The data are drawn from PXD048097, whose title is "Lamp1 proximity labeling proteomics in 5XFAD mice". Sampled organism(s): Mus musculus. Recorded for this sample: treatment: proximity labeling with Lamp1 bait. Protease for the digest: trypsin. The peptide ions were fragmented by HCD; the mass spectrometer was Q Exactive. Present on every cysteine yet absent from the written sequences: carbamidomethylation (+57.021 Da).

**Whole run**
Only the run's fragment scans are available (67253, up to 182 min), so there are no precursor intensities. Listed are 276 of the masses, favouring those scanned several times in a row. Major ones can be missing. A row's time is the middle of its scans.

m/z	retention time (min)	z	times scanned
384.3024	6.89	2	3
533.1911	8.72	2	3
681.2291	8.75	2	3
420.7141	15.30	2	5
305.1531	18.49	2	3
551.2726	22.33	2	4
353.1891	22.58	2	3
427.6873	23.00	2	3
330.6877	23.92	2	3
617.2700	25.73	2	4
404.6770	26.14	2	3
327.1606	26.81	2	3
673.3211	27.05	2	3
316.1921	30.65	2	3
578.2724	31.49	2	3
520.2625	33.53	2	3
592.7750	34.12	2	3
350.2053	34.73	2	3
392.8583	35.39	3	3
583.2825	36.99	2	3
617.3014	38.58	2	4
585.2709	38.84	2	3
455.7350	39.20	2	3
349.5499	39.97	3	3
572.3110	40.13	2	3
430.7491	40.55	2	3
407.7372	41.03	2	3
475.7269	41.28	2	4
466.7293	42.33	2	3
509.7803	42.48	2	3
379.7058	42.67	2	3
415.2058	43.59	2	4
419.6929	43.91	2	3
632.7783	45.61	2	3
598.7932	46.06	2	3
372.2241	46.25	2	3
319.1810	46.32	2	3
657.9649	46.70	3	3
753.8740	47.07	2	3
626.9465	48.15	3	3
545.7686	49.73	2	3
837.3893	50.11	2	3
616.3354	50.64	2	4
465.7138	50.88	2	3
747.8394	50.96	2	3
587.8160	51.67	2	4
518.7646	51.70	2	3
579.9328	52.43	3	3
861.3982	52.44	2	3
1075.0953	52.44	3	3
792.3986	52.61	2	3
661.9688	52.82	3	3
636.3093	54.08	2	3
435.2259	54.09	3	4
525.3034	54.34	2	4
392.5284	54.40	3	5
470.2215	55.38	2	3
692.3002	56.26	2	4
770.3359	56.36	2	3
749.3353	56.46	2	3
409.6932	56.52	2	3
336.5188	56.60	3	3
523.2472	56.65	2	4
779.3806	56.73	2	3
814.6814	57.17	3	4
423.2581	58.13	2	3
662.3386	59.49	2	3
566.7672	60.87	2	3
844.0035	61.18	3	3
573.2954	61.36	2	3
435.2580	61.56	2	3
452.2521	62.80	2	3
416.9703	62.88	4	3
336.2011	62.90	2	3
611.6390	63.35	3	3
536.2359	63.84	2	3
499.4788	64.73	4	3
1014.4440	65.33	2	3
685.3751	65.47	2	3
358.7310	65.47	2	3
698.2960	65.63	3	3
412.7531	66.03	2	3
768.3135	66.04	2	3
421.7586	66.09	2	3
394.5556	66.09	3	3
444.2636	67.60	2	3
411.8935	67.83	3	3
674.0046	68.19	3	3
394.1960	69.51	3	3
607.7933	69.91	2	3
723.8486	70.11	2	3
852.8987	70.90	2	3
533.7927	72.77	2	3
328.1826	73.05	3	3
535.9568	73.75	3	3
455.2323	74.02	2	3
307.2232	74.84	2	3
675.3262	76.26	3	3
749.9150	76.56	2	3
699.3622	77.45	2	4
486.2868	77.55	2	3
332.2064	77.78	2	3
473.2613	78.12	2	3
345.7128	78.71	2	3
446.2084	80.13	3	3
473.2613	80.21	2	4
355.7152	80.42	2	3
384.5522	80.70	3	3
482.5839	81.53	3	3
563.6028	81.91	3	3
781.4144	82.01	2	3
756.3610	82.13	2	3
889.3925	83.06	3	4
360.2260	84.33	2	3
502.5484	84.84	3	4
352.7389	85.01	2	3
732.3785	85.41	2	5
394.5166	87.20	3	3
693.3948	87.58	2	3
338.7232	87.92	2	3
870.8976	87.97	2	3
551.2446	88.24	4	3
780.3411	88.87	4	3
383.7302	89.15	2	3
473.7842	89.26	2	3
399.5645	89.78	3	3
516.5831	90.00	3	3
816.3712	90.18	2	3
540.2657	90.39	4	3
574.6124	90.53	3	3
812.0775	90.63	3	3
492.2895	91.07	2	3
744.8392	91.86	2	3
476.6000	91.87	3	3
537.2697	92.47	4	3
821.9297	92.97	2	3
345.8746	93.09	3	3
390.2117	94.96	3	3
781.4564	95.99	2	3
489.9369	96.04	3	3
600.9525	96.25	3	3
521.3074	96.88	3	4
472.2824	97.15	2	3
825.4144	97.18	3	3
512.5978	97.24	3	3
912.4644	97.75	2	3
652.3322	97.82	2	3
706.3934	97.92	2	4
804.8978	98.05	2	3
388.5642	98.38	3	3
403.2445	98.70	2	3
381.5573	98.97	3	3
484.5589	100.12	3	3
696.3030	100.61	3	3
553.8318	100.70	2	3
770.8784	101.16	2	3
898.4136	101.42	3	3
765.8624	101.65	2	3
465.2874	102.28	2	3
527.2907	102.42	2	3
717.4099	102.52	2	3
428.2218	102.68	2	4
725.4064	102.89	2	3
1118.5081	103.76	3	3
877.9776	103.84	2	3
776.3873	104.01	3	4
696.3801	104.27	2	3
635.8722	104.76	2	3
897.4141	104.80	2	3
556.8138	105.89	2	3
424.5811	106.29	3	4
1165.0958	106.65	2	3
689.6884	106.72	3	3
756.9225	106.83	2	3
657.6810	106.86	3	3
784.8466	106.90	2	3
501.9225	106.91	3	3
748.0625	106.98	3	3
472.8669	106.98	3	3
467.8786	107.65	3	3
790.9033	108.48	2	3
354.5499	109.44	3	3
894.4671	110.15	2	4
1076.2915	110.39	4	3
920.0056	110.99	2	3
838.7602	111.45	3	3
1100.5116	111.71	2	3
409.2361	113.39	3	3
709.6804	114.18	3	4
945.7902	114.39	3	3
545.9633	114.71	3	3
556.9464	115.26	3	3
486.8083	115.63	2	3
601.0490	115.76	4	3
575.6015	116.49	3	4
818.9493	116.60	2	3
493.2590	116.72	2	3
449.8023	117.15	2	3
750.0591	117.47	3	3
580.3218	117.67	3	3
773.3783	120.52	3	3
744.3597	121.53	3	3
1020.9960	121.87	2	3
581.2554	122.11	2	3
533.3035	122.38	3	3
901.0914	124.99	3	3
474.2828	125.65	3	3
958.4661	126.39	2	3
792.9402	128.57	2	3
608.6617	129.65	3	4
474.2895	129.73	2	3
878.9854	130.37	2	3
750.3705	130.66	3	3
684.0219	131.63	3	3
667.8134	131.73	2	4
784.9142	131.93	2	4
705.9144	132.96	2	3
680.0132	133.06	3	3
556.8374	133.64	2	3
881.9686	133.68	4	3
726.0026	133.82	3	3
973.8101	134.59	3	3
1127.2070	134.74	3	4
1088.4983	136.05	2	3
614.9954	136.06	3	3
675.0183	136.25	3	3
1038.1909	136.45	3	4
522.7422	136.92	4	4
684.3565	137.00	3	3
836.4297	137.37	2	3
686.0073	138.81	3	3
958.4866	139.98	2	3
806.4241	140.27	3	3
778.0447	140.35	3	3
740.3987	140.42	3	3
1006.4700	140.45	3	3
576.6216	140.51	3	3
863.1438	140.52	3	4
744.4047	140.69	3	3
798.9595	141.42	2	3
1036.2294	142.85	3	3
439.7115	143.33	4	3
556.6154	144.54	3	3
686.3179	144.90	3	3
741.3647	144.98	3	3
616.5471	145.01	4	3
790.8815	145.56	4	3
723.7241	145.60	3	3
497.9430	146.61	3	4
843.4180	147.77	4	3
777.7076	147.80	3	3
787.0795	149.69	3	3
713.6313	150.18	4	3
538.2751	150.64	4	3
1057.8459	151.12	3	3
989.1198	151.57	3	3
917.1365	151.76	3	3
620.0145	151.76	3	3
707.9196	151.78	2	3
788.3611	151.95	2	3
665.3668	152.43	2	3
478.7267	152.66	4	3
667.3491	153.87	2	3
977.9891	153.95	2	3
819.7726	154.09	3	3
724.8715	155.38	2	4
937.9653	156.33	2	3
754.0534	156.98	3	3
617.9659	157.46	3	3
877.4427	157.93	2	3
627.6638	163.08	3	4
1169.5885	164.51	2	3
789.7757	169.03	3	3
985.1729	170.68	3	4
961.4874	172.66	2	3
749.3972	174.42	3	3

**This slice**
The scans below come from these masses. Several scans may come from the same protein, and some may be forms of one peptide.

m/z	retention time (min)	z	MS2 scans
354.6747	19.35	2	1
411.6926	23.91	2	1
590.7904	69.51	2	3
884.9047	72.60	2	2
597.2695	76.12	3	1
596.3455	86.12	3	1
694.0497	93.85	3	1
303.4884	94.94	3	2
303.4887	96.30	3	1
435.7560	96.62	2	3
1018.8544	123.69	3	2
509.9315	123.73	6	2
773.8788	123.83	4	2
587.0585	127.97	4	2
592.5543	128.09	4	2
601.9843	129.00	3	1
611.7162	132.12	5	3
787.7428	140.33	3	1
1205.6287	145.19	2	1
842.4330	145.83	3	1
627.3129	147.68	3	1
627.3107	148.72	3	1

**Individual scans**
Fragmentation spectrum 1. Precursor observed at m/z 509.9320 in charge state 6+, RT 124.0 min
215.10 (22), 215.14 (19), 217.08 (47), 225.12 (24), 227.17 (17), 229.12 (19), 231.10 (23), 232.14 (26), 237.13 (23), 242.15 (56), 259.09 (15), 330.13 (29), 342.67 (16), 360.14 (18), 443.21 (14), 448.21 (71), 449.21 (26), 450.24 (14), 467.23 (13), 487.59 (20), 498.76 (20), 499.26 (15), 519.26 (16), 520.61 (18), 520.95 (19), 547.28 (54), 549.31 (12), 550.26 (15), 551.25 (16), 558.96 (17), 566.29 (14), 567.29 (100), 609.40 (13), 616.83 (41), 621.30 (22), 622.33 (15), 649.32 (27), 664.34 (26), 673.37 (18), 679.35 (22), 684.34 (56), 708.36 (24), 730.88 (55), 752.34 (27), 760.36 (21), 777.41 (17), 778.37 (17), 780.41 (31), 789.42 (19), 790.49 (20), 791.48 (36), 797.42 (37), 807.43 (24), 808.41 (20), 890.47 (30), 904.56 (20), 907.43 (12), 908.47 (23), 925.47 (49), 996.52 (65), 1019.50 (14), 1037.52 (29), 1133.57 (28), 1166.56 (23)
Peak assignments: [(232.14, "y2 +GR"), (448.21, "y4 +SE"), (547.28, "y5 +V"), (684.34, "y6 +H"), (342.67, "y6++"), (797.42, "y7 +I"), (925.47, "y8 +Q"), (996.52, "y9 +A"), (498.76, "y9++"), (1133.57, "y10 +H"), (567.29, "y10++"), (616.83, "y11++ +V"), (673.37, "y12++ +L"), (730.88, "y13++ +D"), (487.59, "y13+++"), (780.41, "y14++ +V"), (520.61, "y14+++"), (558.96, "y15+++ +D"), (242.15, "b2 +LQ"), (708.36, "b6"), (807.43, "b7 +V"), (908.47, "b8 +T"), (1037.52, "b9 +E"), (519.26, "b9++"), (1166.56, "b10 +E"), (225.12, "b2-NH3"), (789.42, "b7-H2O"), (890.47, "b8-H2O"), (1019.50, "b9-H2O"), (215.10, "internal-DV"), (215.14, "internal-IT"), (217.08, "internal-TD"), (229.12, "internal-VE"), (231.10, "internal-TE"), (237.13, "internal-VH"), (259.09, "internal-EE"), (330.13, "internal-DVD"), (360.14, "internal-TEE"), (443.21, "internal-DVDL"), (450.24, "internal-HAQI"), (467.23, "internal-VEHT"), (520.95, "y14+++ isotope")]
Matches: {"LQVEHTVTEEITDVDLVHAQIHVSEGR": 0.99}

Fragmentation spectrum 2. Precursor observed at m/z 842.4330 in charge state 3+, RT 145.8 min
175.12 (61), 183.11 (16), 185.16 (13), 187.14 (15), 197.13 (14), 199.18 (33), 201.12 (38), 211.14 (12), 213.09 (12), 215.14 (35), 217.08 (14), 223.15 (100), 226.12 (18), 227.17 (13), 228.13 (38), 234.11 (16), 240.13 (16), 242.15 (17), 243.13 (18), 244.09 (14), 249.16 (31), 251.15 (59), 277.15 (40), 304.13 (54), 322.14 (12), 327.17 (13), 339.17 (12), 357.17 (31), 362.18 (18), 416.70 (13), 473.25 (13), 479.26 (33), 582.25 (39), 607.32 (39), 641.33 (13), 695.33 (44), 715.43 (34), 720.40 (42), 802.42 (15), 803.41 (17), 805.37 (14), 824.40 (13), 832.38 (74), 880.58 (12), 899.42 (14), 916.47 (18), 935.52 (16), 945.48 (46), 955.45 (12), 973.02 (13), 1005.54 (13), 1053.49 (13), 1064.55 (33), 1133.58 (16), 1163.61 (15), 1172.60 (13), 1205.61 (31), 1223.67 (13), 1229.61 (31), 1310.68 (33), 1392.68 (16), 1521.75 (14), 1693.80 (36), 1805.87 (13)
Peak assignments: [(582.25, "y4"), (695.33, "y5 +L"), (832.38, "y6 +H"), (416.70, "y6++"), (945.48, "y7 +L"), (473.25, "y7++"), (1172.60, "y9 +NI"), (1229.61, "y10 +G"), (1392.68, "y11 +Y"), (1805.87, "y15"), (251.15, "b2 +HI"), (479.26, "b4 +EV"), (240.13, "b4++"), (607.32, "b5 +Q"), (720.40, "b6 +I"), (1005.54, "b9 +LGD"), (1133.58, "b10 +Q"), (339.17, "y5-H2O++"), (1064.55, "y18-H2O++"), (362.18, "b3-H2O"), (223.15, "a2"), (199.18, "internal-IL-CO"), (215.14, "internal-IE-CO"), (227.17, "internal-IL"), (228.13, "internal-VQ"), (242.15, "internal-QI"), (243.13, "internal-IE"), (244.09, "internal-DQ"), (249.16, "internal-LY-CO"), (277.15, "internal-LY"), (357.17, "internal-EVQ")]
Matches: {"HIEVQILGDQYGNILHLYERD": 0.99}

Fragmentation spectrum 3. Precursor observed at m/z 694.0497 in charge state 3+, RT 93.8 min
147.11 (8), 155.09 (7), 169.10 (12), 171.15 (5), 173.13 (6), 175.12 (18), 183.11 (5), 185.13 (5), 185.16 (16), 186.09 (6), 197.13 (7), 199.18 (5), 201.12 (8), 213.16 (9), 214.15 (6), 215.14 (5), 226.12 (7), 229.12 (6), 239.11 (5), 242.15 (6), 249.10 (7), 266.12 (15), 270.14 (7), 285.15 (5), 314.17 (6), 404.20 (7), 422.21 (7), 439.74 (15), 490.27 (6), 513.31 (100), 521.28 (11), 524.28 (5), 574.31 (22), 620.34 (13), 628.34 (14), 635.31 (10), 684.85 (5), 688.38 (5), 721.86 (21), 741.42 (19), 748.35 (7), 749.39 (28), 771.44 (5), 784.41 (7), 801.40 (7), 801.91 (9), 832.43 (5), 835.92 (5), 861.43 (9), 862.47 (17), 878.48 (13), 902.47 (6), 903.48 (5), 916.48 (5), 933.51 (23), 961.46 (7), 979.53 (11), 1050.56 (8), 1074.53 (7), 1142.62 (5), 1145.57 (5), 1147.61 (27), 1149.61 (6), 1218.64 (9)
Peak assignments: [(175.12, "y1 +R"), (513.31, "y4 +PQL"), (628.34, "y5 +D"), (741.42, "y6 +L"), (878.48, "y7 +H"), (439.74, "y7++"), (979.53, "y8 +T"), (490.27, "y8++"), (1050.56, "y9 +A"), (1147.61, "y10 +P"), (574.31, "y10++"), (1218.64, "y11 +A"), (266.12, "b2 +HQ"), (422.21, "b3 +K(fo)"), (521.28, "b4 +V"), (620.34, "b5 +V"), (749.39, "b6 +E"), (862.47, "b7 +I"), (933.51, "b8 +A"), (784.41, "b14++"), (249.10, "b2-NH3"), (404.20, "b3-H2O"), (916.48, "b8-NH3"), (688.38, "p-NH3+++"), (169.10, "internal-AP"), (185.13, "internal-IA"), (201.12, "internal-VE-CO"), (214.15, "internal-QL-CO"), (226.12, "internal-PQ"), (229.12, "internal-VE"), (239.11, "internal-TH"), (242.15, "internal-QL"), (270.14, "internal-PAT"), (285.15, "internal-QK(fo)"), (314.17, "internal-EIA"), (635.31, "internal-PATHLD")]
Matches: {"HQK(fo)VVEIAPATHLDPQLR": 0.90}

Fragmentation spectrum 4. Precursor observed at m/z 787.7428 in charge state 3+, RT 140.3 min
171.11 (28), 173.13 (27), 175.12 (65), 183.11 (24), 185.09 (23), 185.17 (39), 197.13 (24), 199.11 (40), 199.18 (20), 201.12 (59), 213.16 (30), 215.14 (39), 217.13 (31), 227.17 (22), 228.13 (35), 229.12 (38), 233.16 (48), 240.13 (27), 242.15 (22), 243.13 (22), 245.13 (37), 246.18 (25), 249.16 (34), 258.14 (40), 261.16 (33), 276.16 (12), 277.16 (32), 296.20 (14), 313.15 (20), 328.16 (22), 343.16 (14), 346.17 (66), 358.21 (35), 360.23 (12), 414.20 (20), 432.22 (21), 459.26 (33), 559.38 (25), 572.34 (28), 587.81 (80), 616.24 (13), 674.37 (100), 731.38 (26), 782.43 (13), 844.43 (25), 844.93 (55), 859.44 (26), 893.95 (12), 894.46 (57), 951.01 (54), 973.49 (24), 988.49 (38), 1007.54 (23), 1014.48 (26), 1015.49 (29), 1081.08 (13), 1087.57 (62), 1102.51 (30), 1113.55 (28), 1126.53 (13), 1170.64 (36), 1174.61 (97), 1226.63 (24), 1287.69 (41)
Peak assignments: [(246.18, "y2 +VK"), (559.38, "y5 +SLL"), (1087.57, "y9"), (1174.61, "y10 +S"), (587.81, "y10++"), (1287.69, "y11 +I"), (229.12, "b2 +LD"), (343.16, "b3 +N"), (414.20, "b4 +A"), (973.49, "y8-NH3"), (201.12, "a2"), (228.13, "internal-GAV")]
Matches: {"LDNASAFQGAVISPH(ox)YDSLLVK": 0.20, "LDNASAFQGAVISP(ox)HYDSLLVK": 0.15, "other": 0.65}

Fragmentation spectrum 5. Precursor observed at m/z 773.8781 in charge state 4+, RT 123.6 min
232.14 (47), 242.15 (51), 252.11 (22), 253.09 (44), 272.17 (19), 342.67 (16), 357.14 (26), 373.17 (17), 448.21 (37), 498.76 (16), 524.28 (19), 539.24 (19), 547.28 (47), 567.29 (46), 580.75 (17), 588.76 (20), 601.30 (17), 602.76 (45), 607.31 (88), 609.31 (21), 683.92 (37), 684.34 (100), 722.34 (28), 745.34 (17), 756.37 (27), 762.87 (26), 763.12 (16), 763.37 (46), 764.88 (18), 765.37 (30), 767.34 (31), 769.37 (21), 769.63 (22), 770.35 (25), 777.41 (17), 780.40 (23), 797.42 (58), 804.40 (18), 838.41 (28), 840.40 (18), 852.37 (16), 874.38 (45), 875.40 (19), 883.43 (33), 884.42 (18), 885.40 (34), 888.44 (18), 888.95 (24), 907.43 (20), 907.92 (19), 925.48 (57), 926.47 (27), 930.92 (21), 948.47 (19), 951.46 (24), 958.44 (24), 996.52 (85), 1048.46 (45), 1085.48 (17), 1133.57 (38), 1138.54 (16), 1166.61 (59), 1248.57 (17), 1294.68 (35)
Compared with scan 1, the neutral mass is about 37.93 Da heavier. Recurring here: scan 1's y6, y6++, y7, y8, y9, y9++, y10 and y10++.
Peak assignments: [(232.14, "y2 +GR"), (448.21, "y4 +SE"), (547.28, "y5 +V"), (684.34, "y6 +H"), (342.67, "y6++"), (797.42, "y7 +I"), (925.48, "y8 +Q"), (996.52, "y9 +A"), (498.76, "y9++"), (1133.57, "y10 +H"), (567.29, "y10++"), (888.44, "y16++"), (242.15, "b2 +LQ"), (607.31, "b5 +VEH"), (602.76, "b10++"), (767.34, "b13++ +ITD"), (874.38, "b15++ +VD"), (930.92, "b16++ +L"), (780.40, "y7-NH3"), (769.37, "p-H2O++++"), (769.63, "p-NH3++++"), (373.17, "internal-VSEG"), (888.95, "y16++ isotope")]
Matches: {"LQVEHTVTEEITDVDLVHAQIHVSEGR and a calcium ion in place of two protons (+37.947 Da), position not fixed by the fragments": 0.90}

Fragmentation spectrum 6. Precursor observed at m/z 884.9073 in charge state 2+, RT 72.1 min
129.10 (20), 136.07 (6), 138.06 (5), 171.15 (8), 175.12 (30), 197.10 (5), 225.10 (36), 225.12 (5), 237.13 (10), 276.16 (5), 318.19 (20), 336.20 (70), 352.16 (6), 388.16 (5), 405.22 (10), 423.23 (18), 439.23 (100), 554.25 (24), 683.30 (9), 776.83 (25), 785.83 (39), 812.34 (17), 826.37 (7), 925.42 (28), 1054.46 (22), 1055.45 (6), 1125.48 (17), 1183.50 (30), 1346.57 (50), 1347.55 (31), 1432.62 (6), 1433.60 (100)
Peak assignments: [(175.12, "y1 +R"), (276.16, "y2 +T"), (439.23, "y3 +Y"), (554.25, "y4 +N(deam)"), (683.30, "y5 +E"), (812.34, "y6 +E"), (925.42, "y7 +L"), (1054.46, "y8 +E"), (1183.50, "y9 +E"), (1346.57, "y10 +Y"), (1433.60, "y11 +S"), (785.83, "y12++ +H"), (336.20, "b3 +VVH"), (423.23, "b4 +S"), (776.83, "y12-H2O++"), (318.19, "b3-H2O"), (405.22, "b4-H2O"), (826.37, "b7-H2O"), (171.15, "a2"), (197.10, "internal-HS-CO"), (225.10, "internal-HS"), (237.13, "internal-VH"), (388.16, "internal-HSY"), (136.07, "immonium Y")]
Matches: {"VVHSYEELEEN(deam)YTR": 0.99}

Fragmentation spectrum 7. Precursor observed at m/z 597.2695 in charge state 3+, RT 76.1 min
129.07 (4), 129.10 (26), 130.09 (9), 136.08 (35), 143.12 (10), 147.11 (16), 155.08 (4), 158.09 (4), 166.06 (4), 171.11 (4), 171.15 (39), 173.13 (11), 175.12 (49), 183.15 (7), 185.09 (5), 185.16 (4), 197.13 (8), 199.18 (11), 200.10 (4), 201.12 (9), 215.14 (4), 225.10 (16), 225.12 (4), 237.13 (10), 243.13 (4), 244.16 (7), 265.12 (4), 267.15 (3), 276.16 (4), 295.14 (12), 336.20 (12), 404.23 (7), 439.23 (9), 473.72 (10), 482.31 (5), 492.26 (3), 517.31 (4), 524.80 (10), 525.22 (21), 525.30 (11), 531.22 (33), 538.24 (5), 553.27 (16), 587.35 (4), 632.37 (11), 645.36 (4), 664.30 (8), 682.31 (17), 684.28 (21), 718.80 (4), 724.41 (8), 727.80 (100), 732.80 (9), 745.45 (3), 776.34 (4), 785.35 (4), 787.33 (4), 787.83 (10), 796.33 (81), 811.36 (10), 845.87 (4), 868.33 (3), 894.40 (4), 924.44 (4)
Against scan 6, the neutral mass is about 20.99 Da heavier. The peaks in common include that scan's b3, y1, y2 and y3. Moved by the same mass, divided by the ion's charge: scan 6's y12++ to 796.33.
Peak assignments: [(175.12, "y1 +R"), (276.16, "y2 +T"), (439.23, "y3 +Y"), (553.27, "y4 +N"), (682.31, "y5 +E"), (811.36, "y6 +E"), (924.44, "y7 +L"), (538.24, "y8++ +E(na)"), (684.28, "y10++ +YE"), (727.80, "y11++ +S"), (796.33, "y12++ +H"), (531.22, "y12+++"), (845.87, "y13++ +V"), (336.20, "b3 +VVH"), (158.09, "y1-NH3"), (664.30, "y5-H2O"), (718.80, "y11-H2O++"), (787.33, "y12-H2O++"), (787.83, "y12-NH3++"), (171.15, "a2"), (215.14, "internal-LE-CO"), (225.10, "internal-HS"), (237.13, "internal-VH"), (243.13, "internal-LE"), (265.12, "internal-E(na)L"), (136.08, "immonium Y")]
Matches: {"VVHSYEELEENYTR with a sodium ion in place of a proton (+21.982 Da); the site is not settled": 0.90}

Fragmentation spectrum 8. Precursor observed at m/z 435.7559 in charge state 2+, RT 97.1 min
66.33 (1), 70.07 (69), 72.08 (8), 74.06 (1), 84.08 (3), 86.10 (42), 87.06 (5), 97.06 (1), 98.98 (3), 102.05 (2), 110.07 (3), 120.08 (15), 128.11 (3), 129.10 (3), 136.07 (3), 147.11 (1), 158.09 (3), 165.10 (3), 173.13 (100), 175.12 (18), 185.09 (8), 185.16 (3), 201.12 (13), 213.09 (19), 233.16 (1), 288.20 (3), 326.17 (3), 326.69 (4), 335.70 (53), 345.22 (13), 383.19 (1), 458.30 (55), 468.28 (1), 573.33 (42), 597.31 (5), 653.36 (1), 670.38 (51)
Peak assignments: [(175.12, "y1 +R"), (288.20, "y2 +L"), (345.22, "y3 +G"), (458.30, "y4 +L"), (573.33, "y5 +D"), (670.38, "y6 +P"), (335.70, "y6++"), (201.12, "b2 +SL"), (158.09, "y1-NH3"), (653.36, "y6-NH3"), (326.69, "y6-H2O++"), (173.13, "a2"), (185.09, "internal-PD-CO"), (213.09, "internal-PD"), (326.17, "internal-LPD"), (383.19, "internal-PDLG"), (70.07, "immonium P"), (86.10, "immonium L/I")]
Matches: {"SLPDLGLR": 0.99}

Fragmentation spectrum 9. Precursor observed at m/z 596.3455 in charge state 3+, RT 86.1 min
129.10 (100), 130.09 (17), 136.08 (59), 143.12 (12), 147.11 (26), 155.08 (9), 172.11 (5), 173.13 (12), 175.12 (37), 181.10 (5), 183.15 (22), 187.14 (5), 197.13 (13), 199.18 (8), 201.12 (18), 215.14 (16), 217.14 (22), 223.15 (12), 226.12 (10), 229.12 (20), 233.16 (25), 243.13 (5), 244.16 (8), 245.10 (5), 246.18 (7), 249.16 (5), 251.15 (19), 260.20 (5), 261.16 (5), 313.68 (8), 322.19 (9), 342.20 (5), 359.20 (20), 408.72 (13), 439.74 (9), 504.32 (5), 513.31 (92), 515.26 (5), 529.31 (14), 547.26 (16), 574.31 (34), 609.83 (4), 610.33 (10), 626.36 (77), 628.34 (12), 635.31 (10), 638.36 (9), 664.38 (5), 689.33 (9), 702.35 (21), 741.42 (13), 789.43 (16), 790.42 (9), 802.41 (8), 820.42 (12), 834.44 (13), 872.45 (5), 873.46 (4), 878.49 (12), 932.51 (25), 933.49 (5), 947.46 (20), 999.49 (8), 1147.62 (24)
Compared with scan 3, the neutral mass is about 293.11 Da lighter. Shared peaks include that scan's y1, y4, y5, y6, y7, y7++, y10 and y10++.
Peak assignments: [(175.12, "y1 +R"), (513.31, "y4 +PQL"), (628.34, "y5 +D"), (741.42, "y6 +L"), (878.49, "y7 +H"), (439.74, "y7++"), (1147.62, "y10 +PAT"), (574.31, "y10++"), (609.83, "y11++ +A"), (610.33, "y5-H2O"), (342.20, "internal-VEI"), (635.31, "internal-PATHLD")]
Matches: {"KVVEIAPATHLDPQLR": 0.90}

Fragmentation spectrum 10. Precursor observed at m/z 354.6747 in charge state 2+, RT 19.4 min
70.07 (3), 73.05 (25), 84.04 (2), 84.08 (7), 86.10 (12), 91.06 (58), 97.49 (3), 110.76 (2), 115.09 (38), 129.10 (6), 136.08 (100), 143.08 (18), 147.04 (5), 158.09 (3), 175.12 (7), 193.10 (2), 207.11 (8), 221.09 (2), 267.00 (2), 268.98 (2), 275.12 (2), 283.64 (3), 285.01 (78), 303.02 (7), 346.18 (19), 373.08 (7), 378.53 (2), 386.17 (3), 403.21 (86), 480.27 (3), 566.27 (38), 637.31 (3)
Peak assignments: [(175.12, "y1 +R"), (346.18, "y4 +GGG"), (403.21, "y5 +G"), (566.27, "y6 +Y"), (283.64, "y6++"), (637.31, "y7 +A"), (143.08, "b2 +AA"), (158.09, "y1-NH3"), (386.17, "y5-NH3"), (275.12, "y6-NH3++"), (115.09, "a2"), (193.10, "internal-YG-CO"), (221.09, "internal-YG"), (136.08, "immonium Y")]
Matches: {"AAYGGGGR": 0.99}

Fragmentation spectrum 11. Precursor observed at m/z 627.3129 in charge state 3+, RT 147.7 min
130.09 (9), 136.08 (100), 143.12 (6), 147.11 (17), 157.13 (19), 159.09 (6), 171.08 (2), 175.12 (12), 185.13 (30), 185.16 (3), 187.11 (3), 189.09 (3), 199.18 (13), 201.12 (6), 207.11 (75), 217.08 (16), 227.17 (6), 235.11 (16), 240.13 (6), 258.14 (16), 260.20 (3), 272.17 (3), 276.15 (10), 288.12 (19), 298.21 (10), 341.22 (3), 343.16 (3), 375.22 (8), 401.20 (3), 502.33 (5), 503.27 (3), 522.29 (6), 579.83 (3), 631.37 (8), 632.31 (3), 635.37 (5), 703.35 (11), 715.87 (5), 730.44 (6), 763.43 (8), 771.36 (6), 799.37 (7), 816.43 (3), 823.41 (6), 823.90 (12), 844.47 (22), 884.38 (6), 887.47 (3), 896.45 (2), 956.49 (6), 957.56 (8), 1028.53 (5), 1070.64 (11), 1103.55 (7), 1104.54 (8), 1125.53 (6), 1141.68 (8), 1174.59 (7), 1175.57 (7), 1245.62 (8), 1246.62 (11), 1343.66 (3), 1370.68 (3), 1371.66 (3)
Peak assignments: nothing assigned
Matches: no confident match

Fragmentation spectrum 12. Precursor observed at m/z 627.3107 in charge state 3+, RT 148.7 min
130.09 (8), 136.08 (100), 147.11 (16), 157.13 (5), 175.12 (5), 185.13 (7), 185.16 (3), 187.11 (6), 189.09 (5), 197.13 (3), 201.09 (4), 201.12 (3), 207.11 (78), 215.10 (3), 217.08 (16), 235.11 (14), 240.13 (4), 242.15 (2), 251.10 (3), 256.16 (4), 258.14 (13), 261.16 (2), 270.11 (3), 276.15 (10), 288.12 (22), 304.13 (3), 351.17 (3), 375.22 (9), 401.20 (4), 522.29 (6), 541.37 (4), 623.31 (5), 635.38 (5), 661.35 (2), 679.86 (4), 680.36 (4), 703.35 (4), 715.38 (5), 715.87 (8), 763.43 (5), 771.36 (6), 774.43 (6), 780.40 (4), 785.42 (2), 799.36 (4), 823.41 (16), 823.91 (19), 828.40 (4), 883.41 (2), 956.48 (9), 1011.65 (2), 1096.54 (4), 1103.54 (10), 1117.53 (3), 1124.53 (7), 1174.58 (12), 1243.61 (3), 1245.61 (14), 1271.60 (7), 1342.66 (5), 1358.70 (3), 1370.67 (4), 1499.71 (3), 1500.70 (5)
Peak assignments: nothing assigned
Matches: no peptide assigned

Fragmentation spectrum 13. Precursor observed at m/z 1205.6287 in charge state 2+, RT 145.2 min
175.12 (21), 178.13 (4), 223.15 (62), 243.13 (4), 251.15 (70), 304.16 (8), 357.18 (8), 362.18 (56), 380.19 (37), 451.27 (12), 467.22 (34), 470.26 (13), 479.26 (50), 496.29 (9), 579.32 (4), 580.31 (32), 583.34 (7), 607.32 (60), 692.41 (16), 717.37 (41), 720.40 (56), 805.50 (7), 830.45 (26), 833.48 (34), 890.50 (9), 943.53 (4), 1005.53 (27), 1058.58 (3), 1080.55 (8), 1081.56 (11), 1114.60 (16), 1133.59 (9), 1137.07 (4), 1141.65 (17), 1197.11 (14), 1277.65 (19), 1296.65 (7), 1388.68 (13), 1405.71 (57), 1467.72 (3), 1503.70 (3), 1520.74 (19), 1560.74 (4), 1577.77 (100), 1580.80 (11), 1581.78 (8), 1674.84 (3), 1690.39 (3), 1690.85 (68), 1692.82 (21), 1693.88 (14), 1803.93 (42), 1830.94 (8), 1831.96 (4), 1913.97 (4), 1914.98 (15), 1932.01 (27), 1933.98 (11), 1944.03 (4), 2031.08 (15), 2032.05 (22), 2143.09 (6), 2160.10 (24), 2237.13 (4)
Compared with scan 2, the neutral mass is about 115.03 Da lighter. Recurring here: that scan's b2, b4, b5, b6, b9 and b10. Shifted by that mass: that scan's y4 to 467.22 (y3 here), y5 to 580.31 (y4 here), y6 to 717.37 (y5 here), y7 to 830.45 (y6 here), y10 to 1114.60 (y9 here).
Peak assignments: [(175.12, "y1 +R"), (304.16, "y2 +E"), (467.22, "y3 +Y"), (580.31, "y4 +L"), (717.37, "y5 +H"), (830.45, "y6 +L"), (943.53, "y7 +I"), (1114.60, "y9 +GN"), (1277.65, "y10 +Y"), (1405.71, "y11 +Q"), (1520.74, "y12 +D"), (1577.77, "y13 +G"), (1690.85, "y14 +L"), (1803.93, "y15 +I"), (1932.01, "y16 +Q"), (2160.10, "y18 +EV"), (1080.55, "y18++"), (251.15, "b2 +HI"), (380.19, "b3 +E"), (479.26, "b4 +V"), (607.32, "b5 +Q"), (720.40, "b6 +I"), (833.48, "b7 +L"), (890.50, "b8 +G"), (1005.53, "b9 +D"), (1133.59, "b10 +Q"), (1296.65, "b11 +Y"), (1467.72, "b13 +GN"), (1580.80, "b14 +I"), (1693.88, "b15 +L"), (1830.94, "b16 +H"), (1944.03, "b17 +L"), (1388.68, "y11-NH3"), (1560.74, "y13-NH3"), (1913.97, "y16-H2O"), (2143.09, "y18-NH3"), (362.18, "b3-H2O"), (223.15, "a2"), (451.27, "a4"), (579.32, "a5"), (692.41, "a6"), (1197.11, "p-NH3++"), (243.13, "internal-IE"), (357.18, "internal-EVQ"), (470.26, "internal-IEVQ")]
Matches: {"HIEVQILGDQYGNILHLYER": 0.99}

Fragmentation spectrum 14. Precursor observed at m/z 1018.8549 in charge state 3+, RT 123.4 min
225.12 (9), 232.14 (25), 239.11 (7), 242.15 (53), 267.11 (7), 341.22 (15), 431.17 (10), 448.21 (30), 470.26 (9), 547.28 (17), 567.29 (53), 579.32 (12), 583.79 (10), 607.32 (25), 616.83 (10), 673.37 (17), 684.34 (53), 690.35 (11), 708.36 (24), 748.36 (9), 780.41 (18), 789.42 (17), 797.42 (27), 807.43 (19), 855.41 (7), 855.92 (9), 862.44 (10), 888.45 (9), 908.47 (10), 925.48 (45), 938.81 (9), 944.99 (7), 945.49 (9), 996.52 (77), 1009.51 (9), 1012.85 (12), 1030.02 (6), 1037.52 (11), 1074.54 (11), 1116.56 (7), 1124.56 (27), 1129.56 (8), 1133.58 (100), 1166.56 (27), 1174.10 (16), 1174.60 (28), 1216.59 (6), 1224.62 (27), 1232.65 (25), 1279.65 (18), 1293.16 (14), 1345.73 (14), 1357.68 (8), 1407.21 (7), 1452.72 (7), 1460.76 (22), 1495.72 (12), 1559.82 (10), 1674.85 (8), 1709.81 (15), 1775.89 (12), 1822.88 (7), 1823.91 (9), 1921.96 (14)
Same neutral mass as scan 1, at another charge. The peaks in common include that scan's y7, y8, y9, y10, y10++, y11++, y12++ and y14++.
Peak assignments: [(232.14, "y2 +GR"), (448.21, "y4 +SE"), (547.28, "y5 +V"), (684.34, "y6 +H"), (797.42, "y7 +I"), (925.48, "y8 +Q"), (996.52, "y9 +A"), (1133.58, "y10 +H"), (567.29, "y10++"), (1232.65, "y11 +V"), (616.83, "y11++"), (1345.73, "y12 +L"), (673.37, "y12++"), (1460.76, "y13 +D"), (1559.82, "y14 +V"), (780.41, "y14++"), (1674.85, "y15 +D"), (1775.89, "y16 +T"), (888.45, "y16++"), (944.99, "y17++ +I"), (1009.51, "y18++ +E"), (1124.56, "y20++ +TE"), (1174.10, "y21++ +V"), (1224.62, "y22++ +T"), (1293.16, "y23++ +H"), (1407.21, "y25++ +VE"), (242.15, "b2 +LQ"), (341.22, "b3 +V"), (470.26, "b4 +E"), (607.32, "b5 +H"), (708.36, "b6 +T"), (807.43, "b7 +V"), (1037.52, "b9 +TE"), (1166.56, "b10 +E"), (583.79, "b10++"), (1279.65, "b11 +I"), (1495.72, "b13 +TD"), (748.36, "b13++"), (1709.81, "b15 +VD"), (855.41, "b15++"), (1921.96, "b17 +LV"), (1030.02, "b18++ +H"), (1129.56, "b20++ +AQ"), (1116.56, "y10-NH3"), (225.12, "b2-NH3"), (690.35, "b6-H2O"), (789.42, "b7-H2O"), (579.32, "a5"), (1012.85, "p-H2O+++"), (239.11, "internal-HT"), (267.11, "internal-EH"), (431.17, "internal-TDVD"), (945.49, "y17++ isotope"), (1174.60, "y21++ isotope")]
Matches: {"LQVEHTVTEEITDVDLVHAQIHVSEGR": 0.99}

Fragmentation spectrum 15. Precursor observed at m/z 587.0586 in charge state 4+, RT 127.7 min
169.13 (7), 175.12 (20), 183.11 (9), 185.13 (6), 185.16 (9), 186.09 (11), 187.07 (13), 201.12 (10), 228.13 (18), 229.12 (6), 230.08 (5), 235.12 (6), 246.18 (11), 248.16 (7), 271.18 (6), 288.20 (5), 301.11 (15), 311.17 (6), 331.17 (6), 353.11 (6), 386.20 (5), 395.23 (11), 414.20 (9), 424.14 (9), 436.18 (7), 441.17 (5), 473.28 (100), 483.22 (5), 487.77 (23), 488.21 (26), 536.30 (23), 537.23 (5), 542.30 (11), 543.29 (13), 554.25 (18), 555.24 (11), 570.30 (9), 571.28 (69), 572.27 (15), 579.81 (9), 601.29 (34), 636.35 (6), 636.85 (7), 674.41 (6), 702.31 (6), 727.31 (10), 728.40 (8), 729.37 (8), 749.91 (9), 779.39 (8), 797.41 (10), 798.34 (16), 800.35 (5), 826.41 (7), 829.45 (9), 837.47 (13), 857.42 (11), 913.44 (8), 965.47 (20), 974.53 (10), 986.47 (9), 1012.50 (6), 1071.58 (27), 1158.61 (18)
Peak assignments: [(246.18, "y2 +VK"), (674.41, "y6"), (837.47, "y7 +Y"), (974.53, "y8 +H"), (487.77, "y8++"), (1071.58, "y9 +P"), (536.30, "y9++"), (1158.61, "y10 +S"), (579.81, "y10++"), (636.35, "y11++ +I"), (749.91, "y14++ +GAV"), (229.12, "b2 +LD"), (414.20, "b4 +NA"), (572.27, "b6 +SA"), (483.22, "b5-H2O"), (554.25, "b6-H2O"), (555.24, "b6-NH3"), (702.31, "b7-NH3"), (201.12, "a2"), (386.20, "a4"), (228.13, "internal-GAV"), (301.11, "internal-DNA"), (636.85, "y11++ isotope")]
Matches: {"LDNASAFQGAVISPHYDSLLVK": 0.99}
Apparently also in the isolation window: RTDDIPVWDQEFLK, charge 3, m/z 587.96; its peaks: b4 488.21, b5 601.29, y6 779.39, b7 797.41, y7 965.47

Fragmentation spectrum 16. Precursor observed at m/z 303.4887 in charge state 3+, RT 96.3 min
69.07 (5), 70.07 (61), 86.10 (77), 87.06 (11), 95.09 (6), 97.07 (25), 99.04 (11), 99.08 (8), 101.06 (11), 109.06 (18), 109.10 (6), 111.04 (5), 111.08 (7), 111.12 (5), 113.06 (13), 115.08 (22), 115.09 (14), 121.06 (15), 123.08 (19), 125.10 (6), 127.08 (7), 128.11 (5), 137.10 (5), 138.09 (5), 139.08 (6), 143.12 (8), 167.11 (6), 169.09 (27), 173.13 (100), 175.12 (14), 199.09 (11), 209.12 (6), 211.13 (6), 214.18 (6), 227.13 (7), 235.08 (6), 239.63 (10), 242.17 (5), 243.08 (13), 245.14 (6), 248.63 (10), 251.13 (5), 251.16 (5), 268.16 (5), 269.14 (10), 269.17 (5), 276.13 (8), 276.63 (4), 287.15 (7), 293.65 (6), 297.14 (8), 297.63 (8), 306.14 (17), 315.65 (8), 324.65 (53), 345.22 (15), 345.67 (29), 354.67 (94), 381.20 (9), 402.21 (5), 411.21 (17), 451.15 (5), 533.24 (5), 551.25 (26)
Compared with scan 8, the neutral mass is about 37.95 Da heavier. Recurring here: scan 8's y1 and y3. Moved by the same mass, divided by the ion's charge: scan 8's y6++ to 354.67.
Peak assignments: [(175.12, "y1 +R"), (345.22, "y3 +GL"), (306.14, "y5++ +D(ca)L"), (354.67, "y6++ +P"), (411.21, "y7++ +L"), (451.15, "b4"), (297.14, "y5-H2O++"), (297.63, "y5-NH3++"), (345.67, "y6-H2O++"), (402.21, "y7-H2O++"), (173.13, "a2"), (70.07, "immonium P"), (86.10, "immonium L/I")]
Matches: {"SLPDLGLR with a calcium ion in place of two protons (+37.947 Da); the site is not settled": 0.90}

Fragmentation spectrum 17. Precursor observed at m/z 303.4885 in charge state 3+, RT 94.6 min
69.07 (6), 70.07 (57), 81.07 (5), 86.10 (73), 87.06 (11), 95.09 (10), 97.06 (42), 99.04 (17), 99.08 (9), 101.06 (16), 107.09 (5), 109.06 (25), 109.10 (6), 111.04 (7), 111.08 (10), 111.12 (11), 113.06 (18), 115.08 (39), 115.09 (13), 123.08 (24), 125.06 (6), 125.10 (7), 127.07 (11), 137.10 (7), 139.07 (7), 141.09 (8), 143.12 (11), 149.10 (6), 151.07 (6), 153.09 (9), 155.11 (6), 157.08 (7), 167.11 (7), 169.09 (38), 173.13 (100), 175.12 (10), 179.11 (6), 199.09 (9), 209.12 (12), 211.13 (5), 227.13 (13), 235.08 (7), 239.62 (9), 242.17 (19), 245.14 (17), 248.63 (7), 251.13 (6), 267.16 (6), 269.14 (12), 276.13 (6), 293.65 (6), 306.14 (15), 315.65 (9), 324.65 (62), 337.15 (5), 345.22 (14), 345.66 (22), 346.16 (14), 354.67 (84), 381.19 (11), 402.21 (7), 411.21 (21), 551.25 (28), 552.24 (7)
The same precursor as scan 16, but 2 min earlier. The peaks in common include that scan's y1, y3, y5++, y6++ and y7++.
Peak assignments: [(175.12, "y1 +R"), (345.22, "y3 +GL"), (306.14, "y5++ +D(ca)L"), (354.67, "y6++ +P"), (411.21, "y7++ +L"), (345.66, "y6-H2O++"), (346.16, "y6-NH3++"), (402.21, "y7-H2O++"), (173.13, "a2"), (70.07, "immonium P"), (86.10, "immonium L/I")]
Matches: {"SLPDLGLR with a calcium ion in place of two protons (+37.947 Da); the site is not settled": 0.90}

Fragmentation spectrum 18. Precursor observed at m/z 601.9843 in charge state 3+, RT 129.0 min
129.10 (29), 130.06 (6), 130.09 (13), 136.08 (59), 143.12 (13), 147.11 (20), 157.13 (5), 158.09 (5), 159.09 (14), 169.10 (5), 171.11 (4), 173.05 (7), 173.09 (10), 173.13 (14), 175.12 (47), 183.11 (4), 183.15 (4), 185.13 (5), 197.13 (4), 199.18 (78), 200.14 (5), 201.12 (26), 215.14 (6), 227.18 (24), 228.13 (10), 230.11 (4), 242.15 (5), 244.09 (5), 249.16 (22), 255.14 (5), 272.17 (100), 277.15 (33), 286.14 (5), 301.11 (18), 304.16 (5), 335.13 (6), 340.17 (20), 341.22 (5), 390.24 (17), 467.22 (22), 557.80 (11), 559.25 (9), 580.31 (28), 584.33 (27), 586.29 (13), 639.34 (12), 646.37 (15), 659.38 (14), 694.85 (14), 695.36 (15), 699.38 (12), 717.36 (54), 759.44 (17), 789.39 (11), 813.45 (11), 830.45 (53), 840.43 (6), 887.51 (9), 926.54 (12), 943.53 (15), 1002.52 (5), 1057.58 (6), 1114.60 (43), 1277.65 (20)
Against scan 13, this peptide measures about 606.31 Da lighter. The peaks in common include that scan's y2, y3, y4, y5, y6, y7, y9 and y10. Moved by the same mass: scan 13's b7 to 227.18 (b2 here).
Peak assignments: [(175.12, "y1 +R"), (304.16, "y2 +E"), (467.22, "y3 +Y"), (580.31, "y4 +L"), (717.36, "y5 +H"), (830.45, "y6 +L"), (943.53, "y7 +I"), (1057.58, "y8 +N"), (1114.60, "y9 +G"), (557.80, "y9++"), (1277.65, "y10 +Y"), (639.34, "y10++"), (789.39, "y13++ +GDQ"), (227.18, "b2 +IL"), (158.09, "y1-NH3"), (694.85, "y11-NH3++"), (199.18, "a2"), (143.12, "internal-LG-CO"), (171.11, "internal-LG"), (173.05, "internal-GD"), (200.14, "internal-NI-CO"), (228.13, "internal-NI"), (244.09, "internal-DQ"), (249.16, "internal-LY-CO"), (277.15, "internal-LY"), (286.14, "internal-LGD"), (301.11, "internal-GDQ"), (335.13, "internal-YGN"), (341.22, "internal-NIL"), (136.08, "immonium Y"), (695.36, "y11-NH3++ isotope")]
Matches: {"ILGDQYGNILHLYER": 0.99}

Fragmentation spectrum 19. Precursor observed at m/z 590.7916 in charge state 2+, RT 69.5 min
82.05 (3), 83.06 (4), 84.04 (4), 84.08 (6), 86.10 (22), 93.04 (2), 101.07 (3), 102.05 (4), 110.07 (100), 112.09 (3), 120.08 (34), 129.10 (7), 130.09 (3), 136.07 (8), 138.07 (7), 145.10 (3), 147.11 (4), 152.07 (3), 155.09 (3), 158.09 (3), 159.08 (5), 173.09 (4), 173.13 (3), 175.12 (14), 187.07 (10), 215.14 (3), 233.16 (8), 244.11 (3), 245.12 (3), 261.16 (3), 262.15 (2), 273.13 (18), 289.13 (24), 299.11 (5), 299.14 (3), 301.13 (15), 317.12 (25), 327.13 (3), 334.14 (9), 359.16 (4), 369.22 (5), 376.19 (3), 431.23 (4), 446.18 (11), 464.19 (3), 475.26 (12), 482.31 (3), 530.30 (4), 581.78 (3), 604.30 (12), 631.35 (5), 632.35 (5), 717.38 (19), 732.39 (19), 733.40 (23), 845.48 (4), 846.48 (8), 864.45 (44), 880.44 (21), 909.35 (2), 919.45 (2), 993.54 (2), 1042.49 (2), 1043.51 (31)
Peak assignments: nothing assigned
Matches: unidentified

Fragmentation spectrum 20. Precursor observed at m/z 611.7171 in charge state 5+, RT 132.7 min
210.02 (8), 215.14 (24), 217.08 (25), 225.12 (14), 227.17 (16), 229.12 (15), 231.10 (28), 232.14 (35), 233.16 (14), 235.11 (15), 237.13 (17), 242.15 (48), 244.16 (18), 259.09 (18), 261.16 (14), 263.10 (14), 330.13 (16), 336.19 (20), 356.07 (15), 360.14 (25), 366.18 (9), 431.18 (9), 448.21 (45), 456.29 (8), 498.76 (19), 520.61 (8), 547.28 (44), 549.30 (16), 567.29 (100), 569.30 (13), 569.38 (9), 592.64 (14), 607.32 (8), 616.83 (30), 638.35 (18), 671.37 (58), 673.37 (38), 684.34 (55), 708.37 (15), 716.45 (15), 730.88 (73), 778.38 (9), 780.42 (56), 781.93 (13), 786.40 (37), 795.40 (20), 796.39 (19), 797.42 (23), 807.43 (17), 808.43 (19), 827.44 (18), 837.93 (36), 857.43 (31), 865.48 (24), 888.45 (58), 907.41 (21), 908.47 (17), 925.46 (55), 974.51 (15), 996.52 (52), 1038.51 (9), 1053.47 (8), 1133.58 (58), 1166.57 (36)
Same neutral mass as scan 1, in a different charge state, but 9 min later. The peaks in common include scan 1's y9++, y10, y10++, y11++, y12++, y13++, y14++ and y14+++.
Peak assignments: [(232.14, "y2 +GR"), (448.21, "y4 +SE"), (547.28, "y5 +V"), (684.34, "y6 +H"), (797.42, "y7 +I"), (996.52, "y9 +AQ"), (498.76, "y9++"), (1133.58, "y10 +H"), (567.29, "y10++"), (616.83, "y11++ +V"), (673.37, "y12++ +L"), (730.88, "y13++ +D"), (780.42, "y14++ +V"), (520.61, "y14+++"), (837.93, "y15++ +D"), (888.45, "y16++ +T"), (592.64, "y16+++"), (242.15, "b2 +LQ"), (607.32, "b5 +VEH"), (708.37, "b6 +T"), (807.43, "b7 +V"), (908.47, "b8 +T"), (1166.57, "b10 +EE"), (225.12, "b2-NH3"), (215.14, "internal-IT"), (217.08, "internal-TD"), (229.12, "internal-VE"), (231.10, "internal-TE"), (237.13, "internal-VH"), (259.09, "internal-EE"), (330.13, "internal-DVD"), (360.14, "internal-TEE"), (366.18, "internal-VEH"), (431.18, "internal-TDVD")]
Matches: {"LQVEHTVTEEITDVDLVHAQIHVSEGR": 0.99}

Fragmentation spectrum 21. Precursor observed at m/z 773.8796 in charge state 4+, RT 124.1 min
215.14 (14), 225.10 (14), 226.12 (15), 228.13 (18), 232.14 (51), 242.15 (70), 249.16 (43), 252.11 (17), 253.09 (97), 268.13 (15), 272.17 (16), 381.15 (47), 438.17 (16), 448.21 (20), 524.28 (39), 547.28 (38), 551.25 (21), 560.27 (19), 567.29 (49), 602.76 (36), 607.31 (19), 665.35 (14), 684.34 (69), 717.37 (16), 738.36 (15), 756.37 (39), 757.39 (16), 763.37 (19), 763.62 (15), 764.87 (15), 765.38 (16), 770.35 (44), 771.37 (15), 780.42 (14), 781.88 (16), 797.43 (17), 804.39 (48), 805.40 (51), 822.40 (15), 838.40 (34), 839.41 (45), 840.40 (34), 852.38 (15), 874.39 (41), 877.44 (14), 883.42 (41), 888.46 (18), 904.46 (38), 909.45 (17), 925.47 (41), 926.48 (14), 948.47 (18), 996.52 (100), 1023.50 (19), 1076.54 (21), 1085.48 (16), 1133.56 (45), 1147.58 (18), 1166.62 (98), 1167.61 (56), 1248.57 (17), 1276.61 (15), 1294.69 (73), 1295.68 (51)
Same precursor as scan 5. A modification may sit on another residue here, which would move the fragments between the two sites. The peaks in common include scan 5's y4, y5, y6, y7, y8, y9, y10++ and y16++.
Peak assignments: [(232.14, "y2 +GR"), (448.21, "y4 +SE"), (547.28, "y5 +V"), (684.34, "y6 +H"), (797.43, "y7 +I"), (925.47, "y8 +Q"), (996.52, "y9 +A"), (567.29, "y10++ +H"), (780.42, "y14++"), (888.46, "y16++ +TD"), (242.15, "b2 +LQ"), (602.76, "b10++"), (874.39, "b15++")]
Matches: {"LQVEHTVTEEITDVDLVHAQIHVSEGR plus a calcium ion in place of two protons (+37.947 Da), site not determined": 0.90}

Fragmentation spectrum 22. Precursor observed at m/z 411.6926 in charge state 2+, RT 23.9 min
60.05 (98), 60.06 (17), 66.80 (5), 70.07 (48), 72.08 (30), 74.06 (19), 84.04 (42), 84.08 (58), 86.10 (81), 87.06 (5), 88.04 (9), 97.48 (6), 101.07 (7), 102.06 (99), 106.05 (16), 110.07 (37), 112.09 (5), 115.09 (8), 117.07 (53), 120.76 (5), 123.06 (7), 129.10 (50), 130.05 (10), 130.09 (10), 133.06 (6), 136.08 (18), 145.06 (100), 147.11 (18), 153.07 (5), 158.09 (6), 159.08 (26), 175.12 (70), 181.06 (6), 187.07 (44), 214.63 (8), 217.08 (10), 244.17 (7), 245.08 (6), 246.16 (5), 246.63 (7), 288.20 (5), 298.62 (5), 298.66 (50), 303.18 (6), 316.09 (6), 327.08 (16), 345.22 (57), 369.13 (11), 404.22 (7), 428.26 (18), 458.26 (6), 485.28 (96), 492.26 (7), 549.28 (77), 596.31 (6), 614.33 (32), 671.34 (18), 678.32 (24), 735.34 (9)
Peak assignments: [(175.12, "y1 +R"), (288.20, "y2 +I"), (345.22, "y3 +G"), (492.26, "y4 +M(ox)"), (246.63, "y4++"), (549.28, "y5 +G"), (678.32, "y6 +E"), (735.34, "y7 +G"), (145.06, "b2 +SG"), (158.09, "y1-NH3"), (428.26, "y4-CH4SO"), (214.63, "y4-CH4SO++"), (485.28, "y5-CH4SO"), (614.33, "y6-CH4SO"), (60.05, "a1"), (117.07, "a2"), (84.04, "immonium E-H2O"), (86.10, "immonium L/I"), (102.06, "immonium E"), (112.09, "immonium R-NH3")]
Matches: {"SGEGM(ox)GIR": 0.99}

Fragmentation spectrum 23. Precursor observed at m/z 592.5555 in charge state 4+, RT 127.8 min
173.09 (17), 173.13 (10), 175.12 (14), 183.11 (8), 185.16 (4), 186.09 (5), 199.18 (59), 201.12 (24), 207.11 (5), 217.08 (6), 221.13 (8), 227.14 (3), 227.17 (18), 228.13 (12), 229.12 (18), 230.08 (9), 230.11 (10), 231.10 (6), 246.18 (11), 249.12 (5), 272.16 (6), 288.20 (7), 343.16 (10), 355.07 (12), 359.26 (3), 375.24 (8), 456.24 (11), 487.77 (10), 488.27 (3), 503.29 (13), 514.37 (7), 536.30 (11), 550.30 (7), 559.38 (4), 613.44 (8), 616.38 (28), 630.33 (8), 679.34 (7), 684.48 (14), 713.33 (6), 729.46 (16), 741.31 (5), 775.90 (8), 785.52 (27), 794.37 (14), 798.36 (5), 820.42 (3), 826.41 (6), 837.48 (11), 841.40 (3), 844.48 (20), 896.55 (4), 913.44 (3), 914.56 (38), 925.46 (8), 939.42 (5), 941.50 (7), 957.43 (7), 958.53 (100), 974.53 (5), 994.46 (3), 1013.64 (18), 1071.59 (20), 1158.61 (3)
Peak assignments: nothing assigned
Matches: unknown

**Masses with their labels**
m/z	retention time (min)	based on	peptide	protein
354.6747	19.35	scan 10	AAYGGGGR	Pc
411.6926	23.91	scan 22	SGEGM(ox)GIR	Pc
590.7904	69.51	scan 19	not assigned	-
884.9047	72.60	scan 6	VVHSYEELEEN(deam)YTR	Pc
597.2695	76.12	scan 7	VVHSYEELEENYTR plus a sodium ion in place of a proton (+21.982 Da), site not determined	Pc
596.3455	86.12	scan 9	KVVEIAPATHLDPQLR	Pc
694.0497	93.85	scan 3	HQK(fo)VVEIAPATHLDPQLR	Pc
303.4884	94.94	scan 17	SLPDLGLR, carrying a calcium ion in place of two protons (+37.947 Da) at an undetermined site	Pc
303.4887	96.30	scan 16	SLPDLGLR plus a calcium ion in place of two protons (+37.947 Da), site not determined	Pc
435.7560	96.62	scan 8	SLPDLGLR	Pc
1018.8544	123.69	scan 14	LQVEHTVTEEITDVDLVHAQIHVSEGR	Pc
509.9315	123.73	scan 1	LQVEHTVTEEITDVDLVHAQIHVSEGR	Pc
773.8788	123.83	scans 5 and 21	LQVEHTVTEEITDVDLVHAQIHVSEGR and a calcium ion in place of two protons (+37.947 Da), position not fixed by the fragments	Pc
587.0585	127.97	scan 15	LDNASAFQGAVISPHYDSLLVK	Pc
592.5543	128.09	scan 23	not assigned	-
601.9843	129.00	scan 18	ILGDQYGNILHLYER	Pc
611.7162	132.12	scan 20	LQVEHTVTEEITDVDLVHAQIHVSEGR	Pc
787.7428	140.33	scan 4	LDNASAFQGAVISPH(ox)YDSLLVK (only a guess)	Pc, if the peptide is right
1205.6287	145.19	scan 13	HIEVQILGDQYGNILHLYER	Pc
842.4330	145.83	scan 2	HIEVQILGDQYGNILHLYERD	Pc
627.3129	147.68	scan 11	not assigned	-
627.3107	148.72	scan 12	not assigned	-

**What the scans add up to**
- Scans 1, 2, 3, 5, 6, 7, 8, 9, 10, 13, 14, 15, 16, 17, 18, 20, 21 and 22: 11 peptides of Pyruvate carboxylase, mitochondrial (Pc, Q05920). These scans cover residues 195-202, 206-219, 244-264, 271-288, 329-363 and 399-428 of its 1178 residues. Scan 4 may belong here too.